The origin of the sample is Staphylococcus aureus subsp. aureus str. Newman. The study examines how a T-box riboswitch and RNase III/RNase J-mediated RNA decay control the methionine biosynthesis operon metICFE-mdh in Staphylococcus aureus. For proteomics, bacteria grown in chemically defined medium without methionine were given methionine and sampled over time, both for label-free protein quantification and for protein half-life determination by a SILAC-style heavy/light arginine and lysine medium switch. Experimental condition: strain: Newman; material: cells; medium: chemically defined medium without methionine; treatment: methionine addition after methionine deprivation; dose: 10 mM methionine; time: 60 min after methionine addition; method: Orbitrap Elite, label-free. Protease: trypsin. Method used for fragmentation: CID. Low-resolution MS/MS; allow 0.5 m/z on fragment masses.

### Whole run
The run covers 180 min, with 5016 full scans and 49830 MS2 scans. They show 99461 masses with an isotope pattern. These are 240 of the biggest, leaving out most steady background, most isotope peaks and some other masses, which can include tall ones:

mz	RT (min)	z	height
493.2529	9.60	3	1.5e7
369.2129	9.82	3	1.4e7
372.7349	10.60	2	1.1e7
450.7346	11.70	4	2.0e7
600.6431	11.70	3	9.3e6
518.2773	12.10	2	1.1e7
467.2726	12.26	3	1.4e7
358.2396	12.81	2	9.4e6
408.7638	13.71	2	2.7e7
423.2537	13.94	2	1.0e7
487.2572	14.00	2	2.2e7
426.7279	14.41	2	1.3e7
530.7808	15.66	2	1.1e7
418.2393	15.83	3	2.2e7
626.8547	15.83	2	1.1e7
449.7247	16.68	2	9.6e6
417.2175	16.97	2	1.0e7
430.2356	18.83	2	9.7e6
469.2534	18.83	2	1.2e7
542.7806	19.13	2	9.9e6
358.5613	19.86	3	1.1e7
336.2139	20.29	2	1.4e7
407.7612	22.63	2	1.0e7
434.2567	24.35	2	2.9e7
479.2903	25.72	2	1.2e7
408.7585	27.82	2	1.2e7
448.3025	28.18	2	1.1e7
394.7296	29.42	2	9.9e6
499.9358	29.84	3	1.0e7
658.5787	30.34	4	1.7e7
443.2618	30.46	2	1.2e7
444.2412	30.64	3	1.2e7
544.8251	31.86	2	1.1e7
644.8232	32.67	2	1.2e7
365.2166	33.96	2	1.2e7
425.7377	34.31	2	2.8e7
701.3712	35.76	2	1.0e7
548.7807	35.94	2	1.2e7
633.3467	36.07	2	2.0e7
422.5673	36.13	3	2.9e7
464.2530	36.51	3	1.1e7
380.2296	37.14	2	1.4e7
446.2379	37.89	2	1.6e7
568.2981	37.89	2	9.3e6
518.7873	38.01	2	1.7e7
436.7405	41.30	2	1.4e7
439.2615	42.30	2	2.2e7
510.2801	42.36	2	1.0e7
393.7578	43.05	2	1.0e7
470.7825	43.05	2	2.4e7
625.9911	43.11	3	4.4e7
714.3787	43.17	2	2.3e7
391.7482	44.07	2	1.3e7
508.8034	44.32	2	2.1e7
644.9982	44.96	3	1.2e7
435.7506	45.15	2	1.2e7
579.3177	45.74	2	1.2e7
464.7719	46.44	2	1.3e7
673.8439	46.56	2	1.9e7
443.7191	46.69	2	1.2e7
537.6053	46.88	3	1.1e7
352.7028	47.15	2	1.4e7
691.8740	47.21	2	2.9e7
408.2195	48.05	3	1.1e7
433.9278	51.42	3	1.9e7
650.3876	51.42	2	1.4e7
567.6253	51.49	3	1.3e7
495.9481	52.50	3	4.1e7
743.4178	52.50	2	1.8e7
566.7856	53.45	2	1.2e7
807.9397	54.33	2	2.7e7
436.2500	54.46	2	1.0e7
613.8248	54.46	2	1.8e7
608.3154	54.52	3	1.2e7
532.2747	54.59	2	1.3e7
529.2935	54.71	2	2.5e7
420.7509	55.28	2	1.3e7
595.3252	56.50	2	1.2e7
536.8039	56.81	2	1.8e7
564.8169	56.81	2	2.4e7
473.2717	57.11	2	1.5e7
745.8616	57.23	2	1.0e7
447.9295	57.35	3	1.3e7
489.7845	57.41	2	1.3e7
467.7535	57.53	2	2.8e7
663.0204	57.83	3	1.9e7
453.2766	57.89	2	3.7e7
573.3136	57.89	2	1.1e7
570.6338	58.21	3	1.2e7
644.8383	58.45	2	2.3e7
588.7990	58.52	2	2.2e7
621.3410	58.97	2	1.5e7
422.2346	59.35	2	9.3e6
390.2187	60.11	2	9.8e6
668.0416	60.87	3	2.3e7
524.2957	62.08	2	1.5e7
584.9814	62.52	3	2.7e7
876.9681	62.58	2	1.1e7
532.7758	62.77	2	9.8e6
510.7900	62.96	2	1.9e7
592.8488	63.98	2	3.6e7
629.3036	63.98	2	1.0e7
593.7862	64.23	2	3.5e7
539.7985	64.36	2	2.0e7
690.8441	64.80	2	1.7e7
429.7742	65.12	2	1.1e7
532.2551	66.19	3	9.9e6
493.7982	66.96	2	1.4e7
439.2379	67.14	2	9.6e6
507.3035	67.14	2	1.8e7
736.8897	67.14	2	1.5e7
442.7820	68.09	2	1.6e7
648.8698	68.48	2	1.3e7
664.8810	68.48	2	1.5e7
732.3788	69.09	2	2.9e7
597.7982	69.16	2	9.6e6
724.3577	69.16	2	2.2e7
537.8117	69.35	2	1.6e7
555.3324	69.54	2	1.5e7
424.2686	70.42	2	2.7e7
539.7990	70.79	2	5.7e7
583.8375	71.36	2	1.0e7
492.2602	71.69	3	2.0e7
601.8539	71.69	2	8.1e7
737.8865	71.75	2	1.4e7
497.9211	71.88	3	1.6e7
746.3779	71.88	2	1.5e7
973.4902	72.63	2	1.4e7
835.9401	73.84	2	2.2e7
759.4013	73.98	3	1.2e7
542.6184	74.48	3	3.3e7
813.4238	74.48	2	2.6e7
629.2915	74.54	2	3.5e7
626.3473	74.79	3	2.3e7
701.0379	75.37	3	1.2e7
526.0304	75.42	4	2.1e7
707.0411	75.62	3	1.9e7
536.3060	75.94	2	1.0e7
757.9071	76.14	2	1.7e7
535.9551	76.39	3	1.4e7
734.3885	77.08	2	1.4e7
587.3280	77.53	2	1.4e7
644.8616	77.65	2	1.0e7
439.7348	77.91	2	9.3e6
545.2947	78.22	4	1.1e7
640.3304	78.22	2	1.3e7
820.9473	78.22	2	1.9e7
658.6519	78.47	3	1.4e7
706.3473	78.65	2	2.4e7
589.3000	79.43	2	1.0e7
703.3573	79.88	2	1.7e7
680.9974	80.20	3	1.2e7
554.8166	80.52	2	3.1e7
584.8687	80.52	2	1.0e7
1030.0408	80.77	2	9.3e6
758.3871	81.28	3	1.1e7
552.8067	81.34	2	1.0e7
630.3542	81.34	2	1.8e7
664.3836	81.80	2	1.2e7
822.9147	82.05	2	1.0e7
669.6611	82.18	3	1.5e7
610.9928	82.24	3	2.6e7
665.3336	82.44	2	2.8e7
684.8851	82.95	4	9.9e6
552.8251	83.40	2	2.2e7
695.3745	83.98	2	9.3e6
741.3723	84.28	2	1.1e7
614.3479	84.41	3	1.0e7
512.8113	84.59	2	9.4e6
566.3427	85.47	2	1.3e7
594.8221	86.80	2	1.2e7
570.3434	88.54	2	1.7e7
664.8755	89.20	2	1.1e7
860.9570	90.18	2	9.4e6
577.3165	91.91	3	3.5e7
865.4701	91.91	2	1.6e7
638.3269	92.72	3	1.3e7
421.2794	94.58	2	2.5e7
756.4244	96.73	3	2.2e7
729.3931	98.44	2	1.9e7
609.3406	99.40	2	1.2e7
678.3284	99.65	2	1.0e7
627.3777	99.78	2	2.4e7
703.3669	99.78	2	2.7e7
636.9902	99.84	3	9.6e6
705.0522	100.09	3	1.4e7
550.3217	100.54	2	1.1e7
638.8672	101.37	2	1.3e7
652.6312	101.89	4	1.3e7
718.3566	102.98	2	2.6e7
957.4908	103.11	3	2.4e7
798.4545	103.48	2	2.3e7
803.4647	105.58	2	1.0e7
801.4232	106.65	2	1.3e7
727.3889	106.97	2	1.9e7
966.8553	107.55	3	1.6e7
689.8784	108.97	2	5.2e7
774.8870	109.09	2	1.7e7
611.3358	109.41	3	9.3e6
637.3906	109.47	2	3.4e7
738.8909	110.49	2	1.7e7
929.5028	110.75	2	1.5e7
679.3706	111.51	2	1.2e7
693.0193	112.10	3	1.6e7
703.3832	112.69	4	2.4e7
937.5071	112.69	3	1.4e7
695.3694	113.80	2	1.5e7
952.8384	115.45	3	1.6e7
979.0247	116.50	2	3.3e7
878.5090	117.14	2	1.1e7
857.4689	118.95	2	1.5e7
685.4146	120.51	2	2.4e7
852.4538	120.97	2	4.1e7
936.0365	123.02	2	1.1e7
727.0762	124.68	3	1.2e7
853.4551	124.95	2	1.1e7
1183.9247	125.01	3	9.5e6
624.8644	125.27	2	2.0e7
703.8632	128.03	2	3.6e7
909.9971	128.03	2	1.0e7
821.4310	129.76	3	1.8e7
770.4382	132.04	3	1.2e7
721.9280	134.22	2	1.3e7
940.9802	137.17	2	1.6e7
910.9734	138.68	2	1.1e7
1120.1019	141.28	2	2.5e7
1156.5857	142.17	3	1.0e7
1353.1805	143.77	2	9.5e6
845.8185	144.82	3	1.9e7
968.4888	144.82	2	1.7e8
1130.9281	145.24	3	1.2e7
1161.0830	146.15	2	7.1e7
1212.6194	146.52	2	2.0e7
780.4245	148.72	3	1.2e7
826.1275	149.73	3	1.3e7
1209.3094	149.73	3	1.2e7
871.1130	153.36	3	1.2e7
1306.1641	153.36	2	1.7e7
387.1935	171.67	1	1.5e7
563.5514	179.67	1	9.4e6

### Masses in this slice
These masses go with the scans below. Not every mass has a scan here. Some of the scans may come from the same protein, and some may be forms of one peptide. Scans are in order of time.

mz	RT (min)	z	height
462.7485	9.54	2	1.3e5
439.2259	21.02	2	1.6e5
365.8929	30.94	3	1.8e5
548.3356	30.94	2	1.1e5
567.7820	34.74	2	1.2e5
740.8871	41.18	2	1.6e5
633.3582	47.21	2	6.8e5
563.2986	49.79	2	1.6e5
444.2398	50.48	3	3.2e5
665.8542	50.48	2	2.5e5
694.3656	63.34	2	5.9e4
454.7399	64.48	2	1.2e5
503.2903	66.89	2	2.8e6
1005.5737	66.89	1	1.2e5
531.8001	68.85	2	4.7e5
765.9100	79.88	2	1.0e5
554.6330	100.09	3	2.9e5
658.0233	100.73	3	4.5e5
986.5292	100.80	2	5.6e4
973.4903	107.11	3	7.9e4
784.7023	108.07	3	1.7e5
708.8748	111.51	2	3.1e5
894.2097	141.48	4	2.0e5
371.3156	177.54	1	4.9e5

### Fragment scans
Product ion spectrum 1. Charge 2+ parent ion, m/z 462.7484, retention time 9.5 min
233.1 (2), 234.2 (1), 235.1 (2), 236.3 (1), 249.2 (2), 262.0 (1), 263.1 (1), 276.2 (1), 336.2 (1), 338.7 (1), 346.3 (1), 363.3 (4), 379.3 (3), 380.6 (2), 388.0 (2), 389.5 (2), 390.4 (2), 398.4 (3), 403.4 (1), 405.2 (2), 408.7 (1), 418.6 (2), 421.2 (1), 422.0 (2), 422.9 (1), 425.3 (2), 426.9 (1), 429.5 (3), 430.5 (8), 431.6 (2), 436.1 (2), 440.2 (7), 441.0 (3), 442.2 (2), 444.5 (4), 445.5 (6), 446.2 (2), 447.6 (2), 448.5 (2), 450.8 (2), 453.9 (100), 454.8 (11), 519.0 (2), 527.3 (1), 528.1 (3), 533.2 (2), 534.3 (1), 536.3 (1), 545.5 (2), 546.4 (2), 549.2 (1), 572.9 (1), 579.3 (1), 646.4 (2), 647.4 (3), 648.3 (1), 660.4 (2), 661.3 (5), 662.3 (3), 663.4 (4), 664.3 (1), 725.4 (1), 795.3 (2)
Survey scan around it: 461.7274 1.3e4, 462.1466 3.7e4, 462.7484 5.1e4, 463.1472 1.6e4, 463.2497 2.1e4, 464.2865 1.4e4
Rank 1: unknown

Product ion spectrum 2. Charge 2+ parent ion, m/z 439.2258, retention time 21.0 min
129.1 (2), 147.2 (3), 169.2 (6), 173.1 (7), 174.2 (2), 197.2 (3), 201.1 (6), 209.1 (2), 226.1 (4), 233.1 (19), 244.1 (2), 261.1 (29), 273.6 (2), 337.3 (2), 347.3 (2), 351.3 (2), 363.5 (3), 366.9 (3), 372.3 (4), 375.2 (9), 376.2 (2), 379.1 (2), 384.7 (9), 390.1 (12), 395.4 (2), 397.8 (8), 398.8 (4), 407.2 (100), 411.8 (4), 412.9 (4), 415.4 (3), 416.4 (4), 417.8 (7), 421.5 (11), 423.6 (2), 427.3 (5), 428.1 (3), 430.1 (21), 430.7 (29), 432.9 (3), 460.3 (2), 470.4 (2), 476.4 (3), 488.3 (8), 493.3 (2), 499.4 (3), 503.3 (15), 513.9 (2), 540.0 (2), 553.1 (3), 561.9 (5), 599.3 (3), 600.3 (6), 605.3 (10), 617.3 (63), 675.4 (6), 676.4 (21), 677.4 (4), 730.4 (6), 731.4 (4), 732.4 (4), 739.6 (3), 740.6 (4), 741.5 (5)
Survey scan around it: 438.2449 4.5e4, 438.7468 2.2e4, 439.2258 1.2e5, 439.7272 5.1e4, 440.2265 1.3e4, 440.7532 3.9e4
Rank 1: M(ox)LNLENK
Assignment confidence: fair, 70%
Runners-up: M(ox)INLENK [speculative, 30%]
Leucine and isoleucine cannot be told apart here.
Fragment ions, assuming the first:
- y1, 147.2
- y3, 390.1
- y4, 503.3
- y5, 617.3
- y6, 730.4
- b3, 375.2
- b4, 488.3
- y1-H2O, 129.1
- a2, 233.1
- a4, 460.3
- b2 or y2, 261.1
- precursor-H2O++, 430.1
- b3 iso1, 376.2

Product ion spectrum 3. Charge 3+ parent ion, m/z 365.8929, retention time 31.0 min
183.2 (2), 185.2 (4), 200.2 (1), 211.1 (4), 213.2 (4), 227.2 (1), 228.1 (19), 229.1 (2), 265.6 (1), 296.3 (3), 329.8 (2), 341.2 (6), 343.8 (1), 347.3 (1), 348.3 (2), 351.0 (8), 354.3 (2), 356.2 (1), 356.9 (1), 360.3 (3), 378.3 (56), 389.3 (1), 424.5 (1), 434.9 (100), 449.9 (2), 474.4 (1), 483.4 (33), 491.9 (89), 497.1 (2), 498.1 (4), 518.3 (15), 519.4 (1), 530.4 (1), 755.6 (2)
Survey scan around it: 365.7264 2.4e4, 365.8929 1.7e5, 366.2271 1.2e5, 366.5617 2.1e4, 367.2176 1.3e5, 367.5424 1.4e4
Rank 1: INIPQNLRK
Assignment confidence: firm, 99%
Fragment ions:
- y5++, 329.8
- y6++, 378.3
- y7++, 434.9
- y8++, 491.9
- b2, 228.1
- b3, 341.2
- precursor-H2O+++, 360.3

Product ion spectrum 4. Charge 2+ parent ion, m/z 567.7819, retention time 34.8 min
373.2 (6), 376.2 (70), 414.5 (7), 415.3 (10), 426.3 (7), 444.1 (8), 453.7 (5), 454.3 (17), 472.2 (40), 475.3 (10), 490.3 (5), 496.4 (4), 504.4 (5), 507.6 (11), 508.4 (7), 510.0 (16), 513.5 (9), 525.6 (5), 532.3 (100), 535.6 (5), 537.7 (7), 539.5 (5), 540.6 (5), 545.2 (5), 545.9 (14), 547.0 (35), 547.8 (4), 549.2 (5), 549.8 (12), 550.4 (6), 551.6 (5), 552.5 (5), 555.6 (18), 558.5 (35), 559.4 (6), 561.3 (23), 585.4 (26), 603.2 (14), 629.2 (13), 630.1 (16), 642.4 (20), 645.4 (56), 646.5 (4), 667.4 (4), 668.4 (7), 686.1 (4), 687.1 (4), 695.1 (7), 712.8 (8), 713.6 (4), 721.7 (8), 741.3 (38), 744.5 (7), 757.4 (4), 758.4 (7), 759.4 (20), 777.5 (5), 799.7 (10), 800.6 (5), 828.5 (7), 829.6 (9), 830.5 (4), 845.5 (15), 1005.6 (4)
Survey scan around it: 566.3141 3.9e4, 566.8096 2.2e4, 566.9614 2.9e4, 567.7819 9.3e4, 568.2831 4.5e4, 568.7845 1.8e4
Rank 1: EC(cam)TVIGVSNR
Assignment confidence: firm, 99%
Fragment ions:
- y3, 376.2
- y4, 475.3
- y5, 532.3
- y6, 645.4
- y7, 744.5
- y8, 845.5
- y9, 1005.6
- b4, 490.3
- b5, 603.2
- b7, 759.4
- b3-H2O, 373.2
- b4-H2O, 472.2
- b5-H2O, 585.4
- b6-H2O, 642.4
- b7-H2O, 741.3
- precursor-H2O++, 558.5
- y6 iso1, 646.5

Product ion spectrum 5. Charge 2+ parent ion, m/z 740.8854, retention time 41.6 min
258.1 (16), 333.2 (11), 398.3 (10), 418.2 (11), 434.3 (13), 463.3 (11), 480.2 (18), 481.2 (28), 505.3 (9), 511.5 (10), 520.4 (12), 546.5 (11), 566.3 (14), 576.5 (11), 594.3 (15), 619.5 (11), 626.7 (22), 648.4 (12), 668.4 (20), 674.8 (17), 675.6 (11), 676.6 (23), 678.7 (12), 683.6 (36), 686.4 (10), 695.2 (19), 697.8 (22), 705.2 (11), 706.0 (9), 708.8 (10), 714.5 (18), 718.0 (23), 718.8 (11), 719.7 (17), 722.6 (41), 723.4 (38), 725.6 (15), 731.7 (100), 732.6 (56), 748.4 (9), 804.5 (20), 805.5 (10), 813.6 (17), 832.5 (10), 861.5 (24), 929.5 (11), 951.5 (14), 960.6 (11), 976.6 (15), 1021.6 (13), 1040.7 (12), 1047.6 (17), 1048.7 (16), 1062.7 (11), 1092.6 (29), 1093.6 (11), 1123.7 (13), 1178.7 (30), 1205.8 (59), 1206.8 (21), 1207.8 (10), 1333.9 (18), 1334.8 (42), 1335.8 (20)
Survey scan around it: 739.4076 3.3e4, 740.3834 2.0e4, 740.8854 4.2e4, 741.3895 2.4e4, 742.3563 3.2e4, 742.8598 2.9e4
Rank 1: REEIVSVYATGEK
Assignment confidence: good, 90%
Runners-up: RLYIEEGC(cam)AIQK via the M+1 peak [speculative, 5%]
The fragments do not clearly separate these candidates.
Fragment ions, assuming the first:
- y3, 333.2
- y4, 434.3
- y5, 505.3
- y6, 668.4
- b6, 714.5
- b7, 813.6
- b8, 976.6
- b9, 1047.6
- b11, 1205.8
- b12, 1334.8
- y11-NH3, 1178.7
- b3-NH3, 398.3
- precursor-H2O++, 731.7
- b11 iso1, 1206.8
- b12 iso1, 1335.8

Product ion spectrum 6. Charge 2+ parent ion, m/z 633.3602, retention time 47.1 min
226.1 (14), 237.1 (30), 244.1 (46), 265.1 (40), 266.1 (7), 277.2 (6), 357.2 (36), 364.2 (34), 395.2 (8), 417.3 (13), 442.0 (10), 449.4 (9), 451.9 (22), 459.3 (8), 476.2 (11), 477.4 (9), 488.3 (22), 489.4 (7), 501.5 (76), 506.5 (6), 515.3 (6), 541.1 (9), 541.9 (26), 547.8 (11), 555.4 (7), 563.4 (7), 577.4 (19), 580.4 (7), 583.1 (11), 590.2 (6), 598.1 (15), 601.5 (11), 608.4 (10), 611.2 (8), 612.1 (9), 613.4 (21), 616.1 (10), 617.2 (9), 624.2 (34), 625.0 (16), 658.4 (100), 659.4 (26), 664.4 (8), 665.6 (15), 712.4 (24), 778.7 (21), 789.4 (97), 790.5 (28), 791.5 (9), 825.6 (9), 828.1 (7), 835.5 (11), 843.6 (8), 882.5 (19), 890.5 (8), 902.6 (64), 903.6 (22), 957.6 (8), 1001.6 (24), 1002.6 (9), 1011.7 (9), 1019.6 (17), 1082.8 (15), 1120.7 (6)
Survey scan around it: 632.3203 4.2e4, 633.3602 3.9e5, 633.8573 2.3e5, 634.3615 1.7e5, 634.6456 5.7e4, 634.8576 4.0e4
Rank 1: TYVIMGIANKR
Assignment confidence: good, 90%
Fragment ions:
- y3, 417.3
- y4, 488.3
- y5, 601.5
- y6, 658.4
- y7, 789.4
- y7++, 395.2
- y8, 902.6
- y8++, 451.9
- y9, 1001.6
- y9++, 501.5
- y10++, 583.1
- b2, 265.1
- b3, 364.2
- b5, 608.4
- b4-H2O, 459.3
- b5-H2O, 590.2
- a2, 237.1
- a4, 449.4
- a5, 580.4
- precursor-H2O++, 624.2
- y4 iso1, 489.4
- y6 iso1, 659.4
- y7 iso1, 790.5
- y8 iso1, 903.6
- y9 iso1, 1002.6

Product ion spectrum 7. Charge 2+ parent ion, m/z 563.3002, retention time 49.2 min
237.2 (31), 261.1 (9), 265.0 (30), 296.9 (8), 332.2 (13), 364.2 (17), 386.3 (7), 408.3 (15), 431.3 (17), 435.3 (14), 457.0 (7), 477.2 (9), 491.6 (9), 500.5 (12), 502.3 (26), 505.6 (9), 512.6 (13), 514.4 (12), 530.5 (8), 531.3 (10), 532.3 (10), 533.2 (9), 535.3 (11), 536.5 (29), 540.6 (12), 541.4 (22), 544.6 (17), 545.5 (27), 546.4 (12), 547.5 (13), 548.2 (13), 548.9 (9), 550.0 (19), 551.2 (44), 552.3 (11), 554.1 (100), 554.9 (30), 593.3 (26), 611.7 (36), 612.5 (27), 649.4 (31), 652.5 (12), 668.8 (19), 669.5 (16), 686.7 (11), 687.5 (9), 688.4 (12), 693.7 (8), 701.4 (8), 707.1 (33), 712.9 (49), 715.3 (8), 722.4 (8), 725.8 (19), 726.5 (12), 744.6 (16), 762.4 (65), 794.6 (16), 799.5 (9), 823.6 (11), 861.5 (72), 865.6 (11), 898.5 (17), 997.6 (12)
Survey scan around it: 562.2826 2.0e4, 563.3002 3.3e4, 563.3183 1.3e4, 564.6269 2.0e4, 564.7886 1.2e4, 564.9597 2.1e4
Compared with scan 6, the neutral mass is about 140.12 Da lighter. Recurring here: that scan's b2 and b3. Moved by the same mass, divided by the ion's charge: that scan's y7 to 649.4 (y6 here), y8 to 762.4 (y7 here), y9 to 861.5 (y8 here), y9++ to 431.3 (y8++ here).
Rank 1: TYVIM(ox)GIANK
Assignment confidence: firm, 99%
Fragment ions:
- y2, 261.1
- y3, 332.2
- y5, 502.3
- y6, 649.4
- y7, 762.4
- y8, 861.5
- y8++, 431.3
- b2, 265.0
- b3, 364.2
- b4, 477.2
- b8, 865.6
- a2, 237.2
- precursor-H2O++, 554.1

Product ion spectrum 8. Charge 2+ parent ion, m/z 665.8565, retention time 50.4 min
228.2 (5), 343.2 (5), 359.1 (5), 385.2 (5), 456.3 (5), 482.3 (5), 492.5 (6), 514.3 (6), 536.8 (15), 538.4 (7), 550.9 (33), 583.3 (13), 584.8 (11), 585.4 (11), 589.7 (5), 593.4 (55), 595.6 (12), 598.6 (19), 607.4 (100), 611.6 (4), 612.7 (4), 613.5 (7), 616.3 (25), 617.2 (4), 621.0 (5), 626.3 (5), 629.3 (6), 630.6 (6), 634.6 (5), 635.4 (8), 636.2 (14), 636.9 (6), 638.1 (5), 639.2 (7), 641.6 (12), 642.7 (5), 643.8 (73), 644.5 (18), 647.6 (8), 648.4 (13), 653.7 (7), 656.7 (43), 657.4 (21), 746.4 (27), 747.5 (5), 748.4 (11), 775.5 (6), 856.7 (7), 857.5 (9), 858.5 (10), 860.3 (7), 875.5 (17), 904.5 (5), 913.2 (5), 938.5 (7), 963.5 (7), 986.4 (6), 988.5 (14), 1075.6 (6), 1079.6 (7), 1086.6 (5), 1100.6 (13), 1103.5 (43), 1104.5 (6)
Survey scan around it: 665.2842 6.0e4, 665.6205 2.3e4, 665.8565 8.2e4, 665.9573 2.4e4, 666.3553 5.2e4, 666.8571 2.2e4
Rank 1: VKDLEYTNHLV
Assignment confidence: firm, 99%
Fragment ions:
- y4, 482.3
- y5, 583.3
- y6, 746.4
- y7, 875.5
- y8, 988.5
- y9, 1103.5
- y10++, 616.3
- b2, 228.2
- b3, 343.2
- b4, 456.3
- b5, 585.4
- b6, 748.4
- b8, 963.5
- b9, 1100.6
- b9++, 550.9
- y7-H2O, 857.5
- y7-NH3, 858.5
- y9-NH3, 1086.6
- b10++ or y10-H2O++, 607.4
- precursor-H2O++, 656.7
- y6 iso1, 747.5
- y9 iso1, 1104.5

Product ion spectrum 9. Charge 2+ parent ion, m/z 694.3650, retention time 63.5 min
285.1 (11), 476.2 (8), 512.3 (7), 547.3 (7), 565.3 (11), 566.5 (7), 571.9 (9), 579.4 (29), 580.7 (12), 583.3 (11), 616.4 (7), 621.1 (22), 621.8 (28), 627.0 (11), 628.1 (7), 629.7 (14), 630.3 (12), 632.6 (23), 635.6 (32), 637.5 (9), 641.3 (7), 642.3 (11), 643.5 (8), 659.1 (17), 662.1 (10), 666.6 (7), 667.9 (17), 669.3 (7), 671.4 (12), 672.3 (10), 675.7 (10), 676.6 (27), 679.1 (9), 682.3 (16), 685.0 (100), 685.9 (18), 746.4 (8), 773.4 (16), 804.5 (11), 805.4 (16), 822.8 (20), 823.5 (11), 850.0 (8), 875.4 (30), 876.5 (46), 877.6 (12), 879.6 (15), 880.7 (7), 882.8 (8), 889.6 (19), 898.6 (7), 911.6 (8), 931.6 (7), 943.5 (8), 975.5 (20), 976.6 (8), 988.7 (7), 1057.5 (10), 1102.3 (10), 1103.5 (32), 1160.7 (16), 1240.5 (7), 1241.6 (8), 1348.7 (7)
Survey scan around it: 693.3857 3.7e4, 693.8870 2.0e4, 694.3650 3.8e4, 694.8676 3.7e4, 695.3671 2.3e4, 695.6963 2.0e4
Compared with scan 8, the neutral mass is about 57.02 Da heavier. The peaks in common include that scan's y5, y6, y7, y8, y9 and y10++. Moved by the same mass, divided by the ion's charge: scan 8's b2 to 285.1, b5 to 642.3, b6 to 805.4, b9++ to 579.4.
Rank 1: (cam)-VKDLEYTNHLV
Assignment confidence: good, 85%
Runners-up: none of these [speculative, 15%]
Fragment ions:
- y5, 583.3
- y6, 746.4
- y7, 875.4
- y8, 988.7
- y9, 1103.5
- y10++, 616.4
- b2, 285.1
- b5, 642.3
- b6, 805.4
- b9++, 579.4
- b10++, 635.6
- y5-H2O, 565.3
- precursor-H2O++, 685.0

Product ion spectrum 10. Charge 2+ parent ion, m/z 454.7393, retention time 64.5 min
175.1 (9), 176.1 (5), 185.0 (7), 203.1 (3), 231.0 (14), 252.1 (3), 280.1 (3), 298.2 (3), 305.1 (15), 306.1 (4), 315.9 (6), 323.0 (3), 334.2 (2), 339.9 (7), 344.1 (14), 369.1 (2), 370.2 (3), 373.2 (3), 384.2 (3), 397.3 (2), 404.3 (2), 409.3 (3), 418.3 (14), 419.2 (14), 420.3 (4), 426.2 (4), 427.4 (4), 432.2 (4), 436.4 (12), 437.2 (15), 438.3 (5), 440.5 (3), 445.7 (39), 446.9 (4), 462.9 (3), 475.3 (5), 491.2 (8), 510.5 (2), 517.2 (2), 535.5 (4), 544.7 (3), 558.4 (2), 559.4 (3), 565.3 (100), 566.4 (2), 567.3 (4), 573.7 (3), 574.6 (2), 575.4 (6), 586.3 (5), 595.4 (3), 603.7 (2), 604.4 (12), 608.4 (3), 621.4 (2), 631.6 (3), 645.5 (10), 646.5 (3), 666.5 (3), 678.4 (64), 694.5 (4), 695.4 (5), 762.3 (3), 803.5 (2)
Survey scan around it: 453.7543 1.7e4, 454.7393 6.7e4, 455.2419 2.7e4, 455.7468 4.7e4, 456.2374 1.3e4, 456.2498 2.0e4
Rank 1: DDIFIGTK
Assignment confidence: firm, 99%
Fragment ions:
- y3, 305.1
- y4, 418.3
- y5, 565.3
- y6, 678.4
- b2, 231.0
- b3, 344.1
- b4, 491.2
- b5, 604.4
- b7, 762.3
- b5-H2O, 586.3
- a2, 203.1
- precursor-H2O++, 445.7
- y5 iso1, 566.4

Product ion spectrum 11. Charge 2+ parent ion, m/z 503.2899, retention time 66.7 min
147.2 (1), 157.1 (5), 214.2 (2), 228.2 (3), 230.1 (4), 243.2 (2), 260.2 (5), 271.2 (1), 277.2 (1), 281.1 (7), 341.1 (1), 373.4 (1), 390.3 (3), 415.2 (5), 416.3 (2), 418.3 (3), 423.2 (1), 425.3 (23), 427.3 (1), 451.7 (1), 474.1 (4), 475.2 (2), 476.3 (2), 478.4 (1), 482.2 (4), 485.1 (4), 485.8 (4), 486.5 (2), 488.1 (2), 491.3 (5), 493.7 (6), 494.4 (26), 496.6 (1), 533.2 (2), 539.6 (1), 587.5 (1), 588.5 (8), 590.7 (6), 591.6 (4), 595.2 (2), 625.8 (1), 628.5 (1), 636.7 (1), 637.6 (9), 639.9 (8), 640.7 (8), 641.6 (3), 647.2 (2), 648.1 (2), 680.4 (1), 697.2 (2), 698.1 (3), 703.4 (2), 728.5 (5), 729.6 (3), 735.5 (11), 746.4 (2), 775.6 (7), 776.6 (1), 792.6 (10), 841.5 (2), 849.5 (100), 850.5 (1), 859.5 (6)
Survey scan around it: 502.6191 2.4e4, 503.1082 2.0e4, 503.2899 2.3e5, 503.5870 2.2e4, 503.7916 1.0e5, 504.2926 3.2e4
Rank 1: GVGGFNTILK
Assignment confidence: firm, 99%
Fragment ions:
- y2, 260.2
- y4, 474.1
- y5, 588.5
- y6, 735.5
- y7, 792.6
- y8, 849.5
- y8++, 425.3
- b2, 157.1
- b5, 418.3
- b9, 859.5
- b8-H2O, 728.5
- a5, 390.3
- precursor-H2O++, 494.4
- y8 iso1, 850.5

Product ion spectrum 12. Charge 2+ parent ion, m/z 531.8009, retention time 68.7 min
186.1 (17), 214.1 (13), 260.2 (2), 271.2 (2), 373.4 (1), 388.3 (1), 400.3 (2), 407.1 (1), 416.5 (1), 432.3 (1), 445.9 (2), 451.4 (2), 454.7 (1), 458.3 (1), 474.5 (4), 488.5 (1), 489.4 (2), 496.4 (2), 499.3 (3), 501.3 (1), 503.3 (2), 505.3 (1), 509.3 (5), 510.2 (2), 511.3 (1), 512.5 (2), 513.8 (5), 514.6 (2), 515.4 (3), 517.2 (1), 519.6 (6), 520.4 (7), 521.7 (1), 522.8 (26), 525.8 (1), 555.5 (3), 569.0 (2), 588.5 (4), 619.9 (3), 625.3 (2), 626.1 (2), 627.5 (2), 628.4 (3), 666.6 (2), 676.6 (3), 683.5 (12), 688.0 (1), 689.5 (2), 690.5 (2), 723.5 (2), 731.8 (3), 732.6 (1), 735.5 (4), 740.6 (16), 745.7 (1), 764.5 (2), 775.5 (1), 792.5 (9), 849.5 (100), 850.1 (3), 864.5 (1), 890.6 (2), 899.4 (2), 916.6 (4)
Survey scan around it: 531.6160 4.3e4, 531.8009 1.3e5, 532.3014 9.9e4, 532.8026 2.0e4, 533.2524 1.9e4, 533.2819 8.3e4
Rank 1: (cam)-GVGGFNTILK
Assignment confidence: tentative, 40%
Runners-up: none of these [tentative, 60%]
Fragment ions:
- y4, 474.5
- y5, 588.5
- y6, 735.5
- y7, 792.5
- y8, 849.5
- b2, 214.1
- b9, 916.6
- a2, 186.1
- precursor-H2O++, 522.8

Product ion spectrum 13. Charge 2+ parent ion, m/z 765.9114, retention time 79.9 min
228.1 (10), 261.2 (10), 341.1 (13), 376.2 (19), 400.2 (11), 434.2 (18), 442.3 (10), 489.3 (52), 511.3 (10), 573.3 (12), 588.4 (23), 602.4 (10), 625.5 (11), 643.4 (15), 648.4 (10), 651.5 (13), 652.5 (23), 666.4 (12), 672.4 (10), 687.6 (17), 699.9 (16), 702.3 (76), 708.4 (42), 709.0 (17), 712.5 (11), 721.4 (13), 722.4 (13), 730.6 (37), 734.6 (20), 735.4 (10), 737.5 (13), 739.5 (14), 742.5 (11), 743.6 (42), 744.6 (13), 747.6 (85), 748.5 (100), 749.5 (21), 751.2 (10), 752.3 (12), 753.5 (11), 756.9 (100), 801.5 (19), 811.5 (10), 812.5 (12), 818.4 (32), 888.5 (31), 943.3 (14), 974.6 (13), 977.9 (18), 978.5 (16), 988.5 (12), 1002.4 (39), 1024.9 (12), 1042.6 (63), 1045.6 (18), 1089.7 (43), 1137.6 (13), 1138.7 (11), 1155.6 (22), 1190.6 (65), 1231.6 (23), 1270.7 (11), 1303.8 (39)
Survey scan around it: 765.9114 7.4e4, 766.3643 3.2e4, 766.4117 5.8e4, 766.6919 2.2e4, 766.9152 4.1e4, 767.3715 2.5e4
Rank 1: (cam)-GLLTSNSVNVLDNK
Assignment confidence: fair, 70%
Runners-up: none of these [speculative, 30%]
Fragment ions:
- y2, 261.2
- y3, 376.2
- y4, 489.3
- y5, 588.4
- y6, 702.3
- y7, 801.5
- y8, 888.5
- y9, 1002.4
- y10, 1089.7
- y11, 1190.6
- y12, 1303.8
- y12++, 652.5
- y13++, 709.0
- b2, 228.1
- b3, 341.1
- b4, 442.3
- b6, 643.4
- b10, 1042.6
- b11, 1155.6
- b12, 1270.7
- b5-H2O, 511.3
- b7-H2O, 712.5
- b8-H2O, 811.5
- b8-NH3, 812.5
- b11-H2O, 1137.6
- precursor-H2O++, 756.9
- b11-H2O iso1, 1138.7

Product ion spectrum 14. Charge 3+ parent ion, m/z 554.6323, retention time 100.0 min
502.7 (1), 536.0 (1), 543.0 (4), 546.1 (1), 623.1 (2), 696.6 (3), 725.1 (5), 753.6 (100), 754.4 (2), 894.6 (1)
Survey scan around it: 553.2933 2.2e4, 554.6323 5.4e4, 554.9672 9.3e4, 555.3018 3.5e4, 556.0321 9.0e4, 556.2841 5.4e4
Rank 1: GVGGFNTILKEIEER
Assignment confidence: good, 90%
Fragment ions:
- y10++, 623.1
- y11++, 696.6
- y12++, 725.1
- y13++, 753.6

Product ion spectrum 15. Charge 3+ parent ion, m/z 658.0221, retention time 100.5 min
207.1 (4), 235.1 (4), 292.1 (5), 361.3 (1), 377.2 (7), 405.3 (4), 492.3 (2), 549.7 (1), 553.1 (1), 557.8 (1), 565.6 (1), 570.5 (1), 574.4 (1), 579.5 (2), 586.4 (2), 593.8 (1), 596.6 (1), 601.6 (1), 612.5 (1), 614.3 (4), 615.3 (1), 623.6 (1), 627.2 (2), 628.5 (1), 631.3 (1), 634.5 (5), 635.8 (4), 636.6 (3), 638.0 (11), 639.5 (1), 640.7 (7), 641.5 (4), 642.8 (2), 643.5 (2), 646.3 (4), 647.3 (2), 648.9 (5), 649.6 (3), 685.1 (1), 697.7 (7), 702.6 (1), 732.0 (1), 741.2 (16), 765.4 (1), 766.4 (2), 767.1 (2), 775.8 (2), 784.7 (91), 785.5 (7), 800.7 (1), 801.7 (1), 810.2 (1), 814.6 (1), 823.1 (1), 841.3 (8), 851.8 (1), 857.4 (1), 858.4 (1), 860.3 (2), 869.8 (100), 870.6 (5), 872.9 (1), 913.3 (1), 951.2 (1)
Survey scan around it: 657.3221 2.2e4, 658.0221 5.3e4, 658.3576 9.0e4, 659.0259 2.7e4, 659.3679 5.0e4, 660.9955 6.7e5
Rank 1: AYGISSIRPNVIDYYLK
Assignment confidence: firm, 99%
Fragment ions:
- y4, 586.4
- y11++, 697.7
- y12++, 741.2
- y13++, 784.7
- y14++, 841.3
- y15++, 869.8
- y16+++, 634.5
- b2, 235.1
- b3, 292.1
- b14-H2O++, 766.4
- a2, 207.1
- a4, 377.2

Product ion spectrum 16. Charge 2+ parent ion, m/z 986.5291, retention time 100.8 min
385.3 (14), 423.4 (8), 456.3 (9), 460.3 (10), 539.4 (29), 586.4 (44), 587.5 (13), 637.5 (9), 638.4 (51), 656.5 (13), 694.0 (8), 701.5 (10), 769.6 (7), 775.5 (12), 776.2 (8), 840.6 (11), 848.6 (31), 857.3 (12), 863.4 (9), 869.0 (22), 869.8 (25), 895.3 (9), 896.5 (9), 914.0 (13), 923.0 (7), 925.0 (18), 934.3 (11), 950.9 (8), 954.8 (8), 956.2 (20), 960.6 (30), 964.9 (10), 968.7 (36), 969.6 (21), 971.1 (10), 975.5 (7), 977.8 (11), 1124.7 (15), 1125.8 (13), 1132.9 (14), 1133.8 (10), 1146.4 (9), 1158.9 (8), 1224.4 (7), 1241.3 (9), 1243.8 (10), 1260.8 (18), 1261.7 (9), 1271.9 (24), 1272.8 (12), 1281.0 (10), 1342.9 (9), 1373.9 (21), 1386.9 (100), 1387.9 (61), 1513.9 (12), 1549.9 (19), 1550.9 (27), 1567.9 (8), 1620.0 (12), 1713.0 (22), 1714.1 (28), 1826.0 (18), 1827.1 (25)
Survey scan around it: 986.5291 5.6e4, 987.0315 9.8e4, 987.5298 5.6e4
Rank 1: AYGISSIRPNVIDYYLK
Assignment confidence: firm, 99%
Fragment ions:
- y3, 423.4
- y4, 586.4
- y5, 701.5
- y9, 1124.7
- y13, 1567.9
- y15++, 869.8
- b8, 848.6
- b12, 1271.9
- b13, 1386.9
- b13++, 694.0
- b14, 1549.9
- b15, 1713.0
- b15++, 857.3
- b16, 1826.0
- y13-NH3, 1550.9
- a12, 1243.8
- b14++ or y13-H2O++, 775.5
- precursor-H2O++, 977.8
- y4 iso1, 587.5
- y9 iso1, 1125.8
- b12 iso1, 1272.8
- b13 iso1, 1387.9
- b15 iso1, 1714.1
- b16 iso1, 1827.1

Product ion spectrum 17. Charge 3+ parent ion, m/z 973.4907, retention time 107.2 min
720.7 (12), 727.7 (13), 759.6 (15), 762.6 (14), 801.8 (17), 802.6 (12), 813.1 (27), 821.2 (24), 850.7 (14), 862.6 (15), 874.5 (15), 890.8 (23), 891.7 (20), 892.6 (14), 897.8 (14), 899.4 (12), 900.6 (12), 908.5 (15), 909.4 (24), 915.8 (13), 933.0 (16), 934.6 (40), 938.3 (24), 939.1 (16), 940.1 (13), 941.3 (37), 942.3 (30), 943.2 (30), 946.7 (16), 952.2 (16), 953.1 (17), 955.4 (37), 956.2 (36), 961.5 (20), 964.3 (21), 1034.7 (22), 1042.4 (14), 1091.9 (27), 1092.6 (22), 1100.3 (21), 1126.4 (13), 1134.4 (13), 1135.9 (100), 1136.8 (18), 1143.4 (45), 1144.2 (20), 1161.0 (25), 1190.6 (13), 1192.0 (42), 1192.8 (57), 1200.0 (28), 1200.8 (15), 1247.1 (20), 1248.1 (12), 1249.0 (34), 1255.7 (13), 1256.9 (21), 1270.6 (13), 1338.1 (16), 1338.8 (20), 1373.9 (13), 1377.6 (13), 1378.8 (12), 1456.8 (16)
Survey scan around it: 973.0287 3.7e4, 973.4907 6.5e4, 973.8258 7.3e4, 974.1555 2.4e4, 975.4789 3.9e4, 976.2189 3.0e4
Rank 1: none found

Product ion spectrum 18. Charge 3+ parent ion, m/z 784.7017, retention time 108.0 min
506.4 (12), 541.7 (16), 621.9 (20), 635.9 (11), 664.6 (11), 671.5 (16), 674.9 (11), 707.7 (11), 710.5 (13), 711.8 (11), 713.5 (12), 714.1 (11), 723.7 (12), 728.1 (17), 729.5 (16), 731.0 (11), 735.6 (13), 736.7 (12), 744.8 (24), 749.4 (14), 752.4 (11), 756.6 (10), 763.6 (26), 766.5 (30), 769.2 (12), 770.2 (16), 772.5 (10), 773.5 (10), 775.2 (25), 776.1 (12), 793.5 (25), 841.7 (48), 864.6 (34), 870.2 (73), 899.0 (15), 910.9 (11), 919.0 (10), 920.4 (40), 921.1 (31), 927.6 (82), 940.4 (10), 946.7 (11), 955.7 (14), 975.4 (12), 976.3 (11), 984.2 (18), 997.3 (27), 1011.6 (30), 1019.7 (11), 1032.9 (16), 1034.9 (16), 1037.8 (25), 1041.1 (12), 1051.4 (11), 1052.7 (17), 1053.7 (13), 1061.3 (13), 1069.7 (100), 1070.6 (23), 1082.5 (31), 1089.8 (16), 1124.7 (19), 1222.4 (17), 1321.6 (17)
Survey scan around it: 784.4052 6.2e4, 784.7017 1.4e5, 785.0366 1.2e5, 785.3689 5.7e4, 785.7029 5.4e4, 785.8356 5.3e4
Rank 1: DVGNIDGVYHSIAFANM(ox)EDLR
Assignment confidence: firm, 99%
Fragment ions:
- y6, 793.5
- y7, 864.6
- y8, 1011.6
- y8++, 506.4
- y9, 1082.5
- y12++, 710.5
- y14++, 841.7
- y15++, 870.2
- y16++, 927.6
- y17++, 984.2
- y18++, 1041.1
- y19++, 1069.7
- b12++, 635.9
- b20++, 1089.8
- b7 or b13++, 671.5

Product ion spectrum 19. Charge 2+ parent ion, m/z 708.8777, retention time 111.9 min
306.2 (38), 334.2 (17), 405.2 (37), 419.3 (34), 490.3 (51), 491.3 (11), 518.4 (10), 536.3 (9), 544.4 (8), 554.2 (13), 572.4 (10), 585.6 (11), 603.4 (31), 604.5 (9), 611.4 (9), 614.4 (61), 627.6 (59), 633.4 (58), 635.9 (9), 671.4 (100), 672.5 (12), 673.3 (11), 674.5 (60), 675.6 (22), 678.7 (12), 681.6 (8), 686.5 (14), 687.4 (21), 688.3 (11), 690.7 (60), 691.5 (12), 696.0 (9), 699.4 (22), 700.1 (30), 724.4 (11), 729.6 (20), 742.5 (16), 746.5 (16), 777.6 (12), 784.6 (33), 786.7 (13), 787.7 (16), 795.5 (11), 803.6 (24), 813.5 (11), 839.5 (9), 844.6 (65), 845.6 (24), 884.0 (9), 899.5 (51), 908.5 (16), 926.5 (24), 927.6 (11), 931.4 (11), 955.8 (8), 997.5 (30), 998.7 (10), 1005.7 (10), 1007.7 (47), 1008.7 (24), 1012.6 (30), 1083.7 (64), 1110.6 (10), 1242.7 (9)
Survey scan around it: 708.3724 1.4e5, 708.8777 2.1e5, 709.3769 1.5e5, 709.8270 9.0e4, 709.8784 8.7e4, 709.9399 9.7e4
Rank 1: (cam)-YLALDLGPDNIR
Assignment confidence: fair, 70%
Runners-up: none of these [speculative, 30%]
Fragment ions:
- y5, 614.4
- y6, 671.4
- y7, 784.6
- y8, 899.5
- y9, 1012.6
- y10, 1083.7
- b2, 334.2
- b3, 405.2
- b4, 518.4
- b5, 633.4
- b6, 746.5
- b7, 803.6
- b11, 1242.7
- b9-H2O, 997.5
- a2, 306.2
- a4, 490.3
- precursor-H2O++, 700.1
- y6 iso1, 672.5

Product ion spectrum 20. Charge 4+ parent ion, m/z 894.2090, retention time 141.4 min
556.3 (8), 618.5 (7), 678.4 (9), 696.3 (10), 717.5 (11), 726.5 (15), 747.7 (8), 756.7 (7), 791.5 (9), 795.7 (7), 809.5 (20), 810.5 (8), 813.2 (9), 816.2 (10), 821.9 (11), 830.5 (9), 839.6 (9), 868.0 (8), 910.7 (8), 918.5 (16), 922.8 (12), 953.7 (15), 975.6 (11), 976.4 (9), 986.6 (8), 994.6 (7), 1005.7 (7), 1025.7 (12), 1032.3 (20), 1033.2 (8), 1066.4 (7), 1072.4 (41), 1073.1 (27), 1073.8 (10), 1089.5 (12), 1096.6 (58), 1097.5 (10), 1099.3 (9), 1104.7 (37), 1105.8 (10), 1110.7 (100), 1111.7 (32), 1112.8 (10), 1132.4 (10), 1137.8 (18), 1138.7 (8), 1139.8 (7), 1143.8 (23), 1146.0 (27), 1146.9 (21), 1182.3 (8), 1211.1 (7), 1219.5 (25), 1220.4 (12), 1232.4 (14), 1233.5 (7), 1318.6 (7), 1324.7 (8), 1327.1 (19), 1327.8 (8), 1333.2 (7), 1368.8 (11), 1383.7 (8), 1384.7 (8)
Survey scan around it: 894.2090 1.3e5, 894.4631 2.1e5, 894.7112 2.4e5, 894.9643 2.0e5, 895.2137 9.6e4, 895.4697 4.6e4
Rank 1: HSQIETIISQFNLIDNRPESLLDAIHNNDVK
Assignment confidence: firm, 99%
Fragment ions:
- y6, 726.5
- y7, 839.6
- y8, 910.7
- y9, 1025.7
- y17++, 975.6
- y18++, 1032.3
- y20++, 1146.0
- y21++, 1219.5
- y23++, 1327.1
- b6, 696.3
- b7, 809.5
- b10, 1137.8
- b13++, 756.7
- b17++, 1005.7
- b29+++, 1110.7
- b6-H2O, 678.4
- b7-H2O, 791.5
- y16++ or b16-H2O++, 918.5
- y24+++ or b8, 922.8
- b7 iso1, 810.5

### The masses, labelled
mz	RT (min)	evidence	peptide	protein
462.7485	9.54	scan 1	unlabelled	-
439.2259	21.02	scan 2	M(ox)LNLENK (I or L uncertain)	Enoyl-[acyl-carrier-protein] reductase [NADPH] (A0A0H3K7V7)
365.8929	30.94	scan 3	INIPQNLRK	mraZ
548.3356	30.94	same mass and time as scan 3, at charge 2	INIPQNLRK	mraZ
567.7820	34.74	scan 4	EC(cam)TVIGVSNR	mraZ
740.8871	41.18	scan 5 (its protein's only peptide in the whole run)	REEIVSVYATGEK	Uncharacterized protein (A0A0H3K810) (rests on one peptide)
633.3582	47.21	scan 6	TYVIMGIANKR	Enoyl-[acyl-carrier-protein] reductase [NADPH] (A0A0H3K7V7)
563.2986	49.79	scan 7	TYVIM(ox)GIANK	Enoyl-[acyl-carrier-protein] reductase [NADPH] (A0A0H3K7V7)
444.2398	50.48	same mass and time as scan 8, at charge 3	VKDLEYTNHLV	Aldo/keto reductase family protein (A0A0H3K8Q3)
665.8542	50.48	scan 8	VKDLEYTNHLV	Aldo/keto reductase family protein (A0A0H3K8Q3)
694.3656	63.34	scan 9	(cam)-VKDLEYTNHLV	Aldo/keto reductase family protein (A0A0H3K8Q3)
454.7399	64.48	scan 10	DDIFIGTK	Aldo/keto reductase family protein (A0A0H3K8Q3)
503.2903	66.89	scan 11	GVGGFNTILK	Enoyl-[acyl-carrier-protein] reductase [NADPH] (A0A0H3K7V7)
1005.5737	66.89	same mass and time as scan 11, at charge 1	GVGGFNTILK	Enoyl-[acyl-carrier-protein] reductase [NADPH] (A0A0H3K7V7)
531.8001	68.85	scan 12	(cam)-GVGGFNTILK (only a guess)	Enoyl-[acyl-carrier-protein] reductase [NADPH] (A0A0H3K7V7), if the peptide is right
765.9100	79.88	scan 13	(cam)-GLLTSNSVNVLDNK (uncertain)	Aldo/keto reductase family protein (A0A0H3K8Q3), if the peptide is right
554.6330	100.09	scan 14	GVGGFNTILKEIEER	Enoyl-[acyl-carrier-protein] reductase [NADPH] (A0A0H3K7V7)
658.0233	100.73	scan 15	AYGISSIRPNVIDYYLK	Aldo/keto reductase family protein (A0A0H3K8Q3)
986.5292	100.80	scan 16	AYGISSIRPNVIDYYLK	Aldo/keto reductase family protein (A0A0H3K8Q3)
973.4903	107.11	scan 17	unlabelled	-
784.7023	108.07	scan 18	DVGNIDGVYHSIAFANM(ox)EDLR	Enoyl-[acyl-carrier-protein] reductase [NADPH] (A0A0H3K7V7)
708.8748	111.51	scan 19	(cam)-YLALDLGPDNIR (uncertain)	Enoyl-[acyl-carrier-protein] reductase [NADPH] (A0A0H3K7V7), if the peptide is right
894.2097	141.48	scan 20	HSQIETIISQFNLIDNRPESLLDAIHNNDVK	Aldo/keto reductase family protein (A0A0H3K8Q3)
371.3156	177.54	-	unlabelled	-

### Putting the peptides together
- Scans 2, 6, 7, 11, 14 and 18: 6 peptides of Enoyl-[acyl-carrier-protein] reductase [NADPH] (NWMN_0881, A0A0H3K7V7). These scans cover residues 1-18, 83-103 and 200-214 of its 256 residues. Scans 12 and 19 may belong here too.
- Scans 3 and 4: 2 peptides of Transcriptional regulator MraZ (mraZ, A6QG78). These scans cover residues 87-95 and 102-111 of its 143 residues.
- Scans 8, 9, 10, 15, 16 and 20: 4 peptides of Aldo/keto reductase family protein (NWMN_1408, A0A0H3K8Q3). These scans cover residues 70-77, 145-192 and 292-302 of its 302 residues. Scan 13 may belong here too.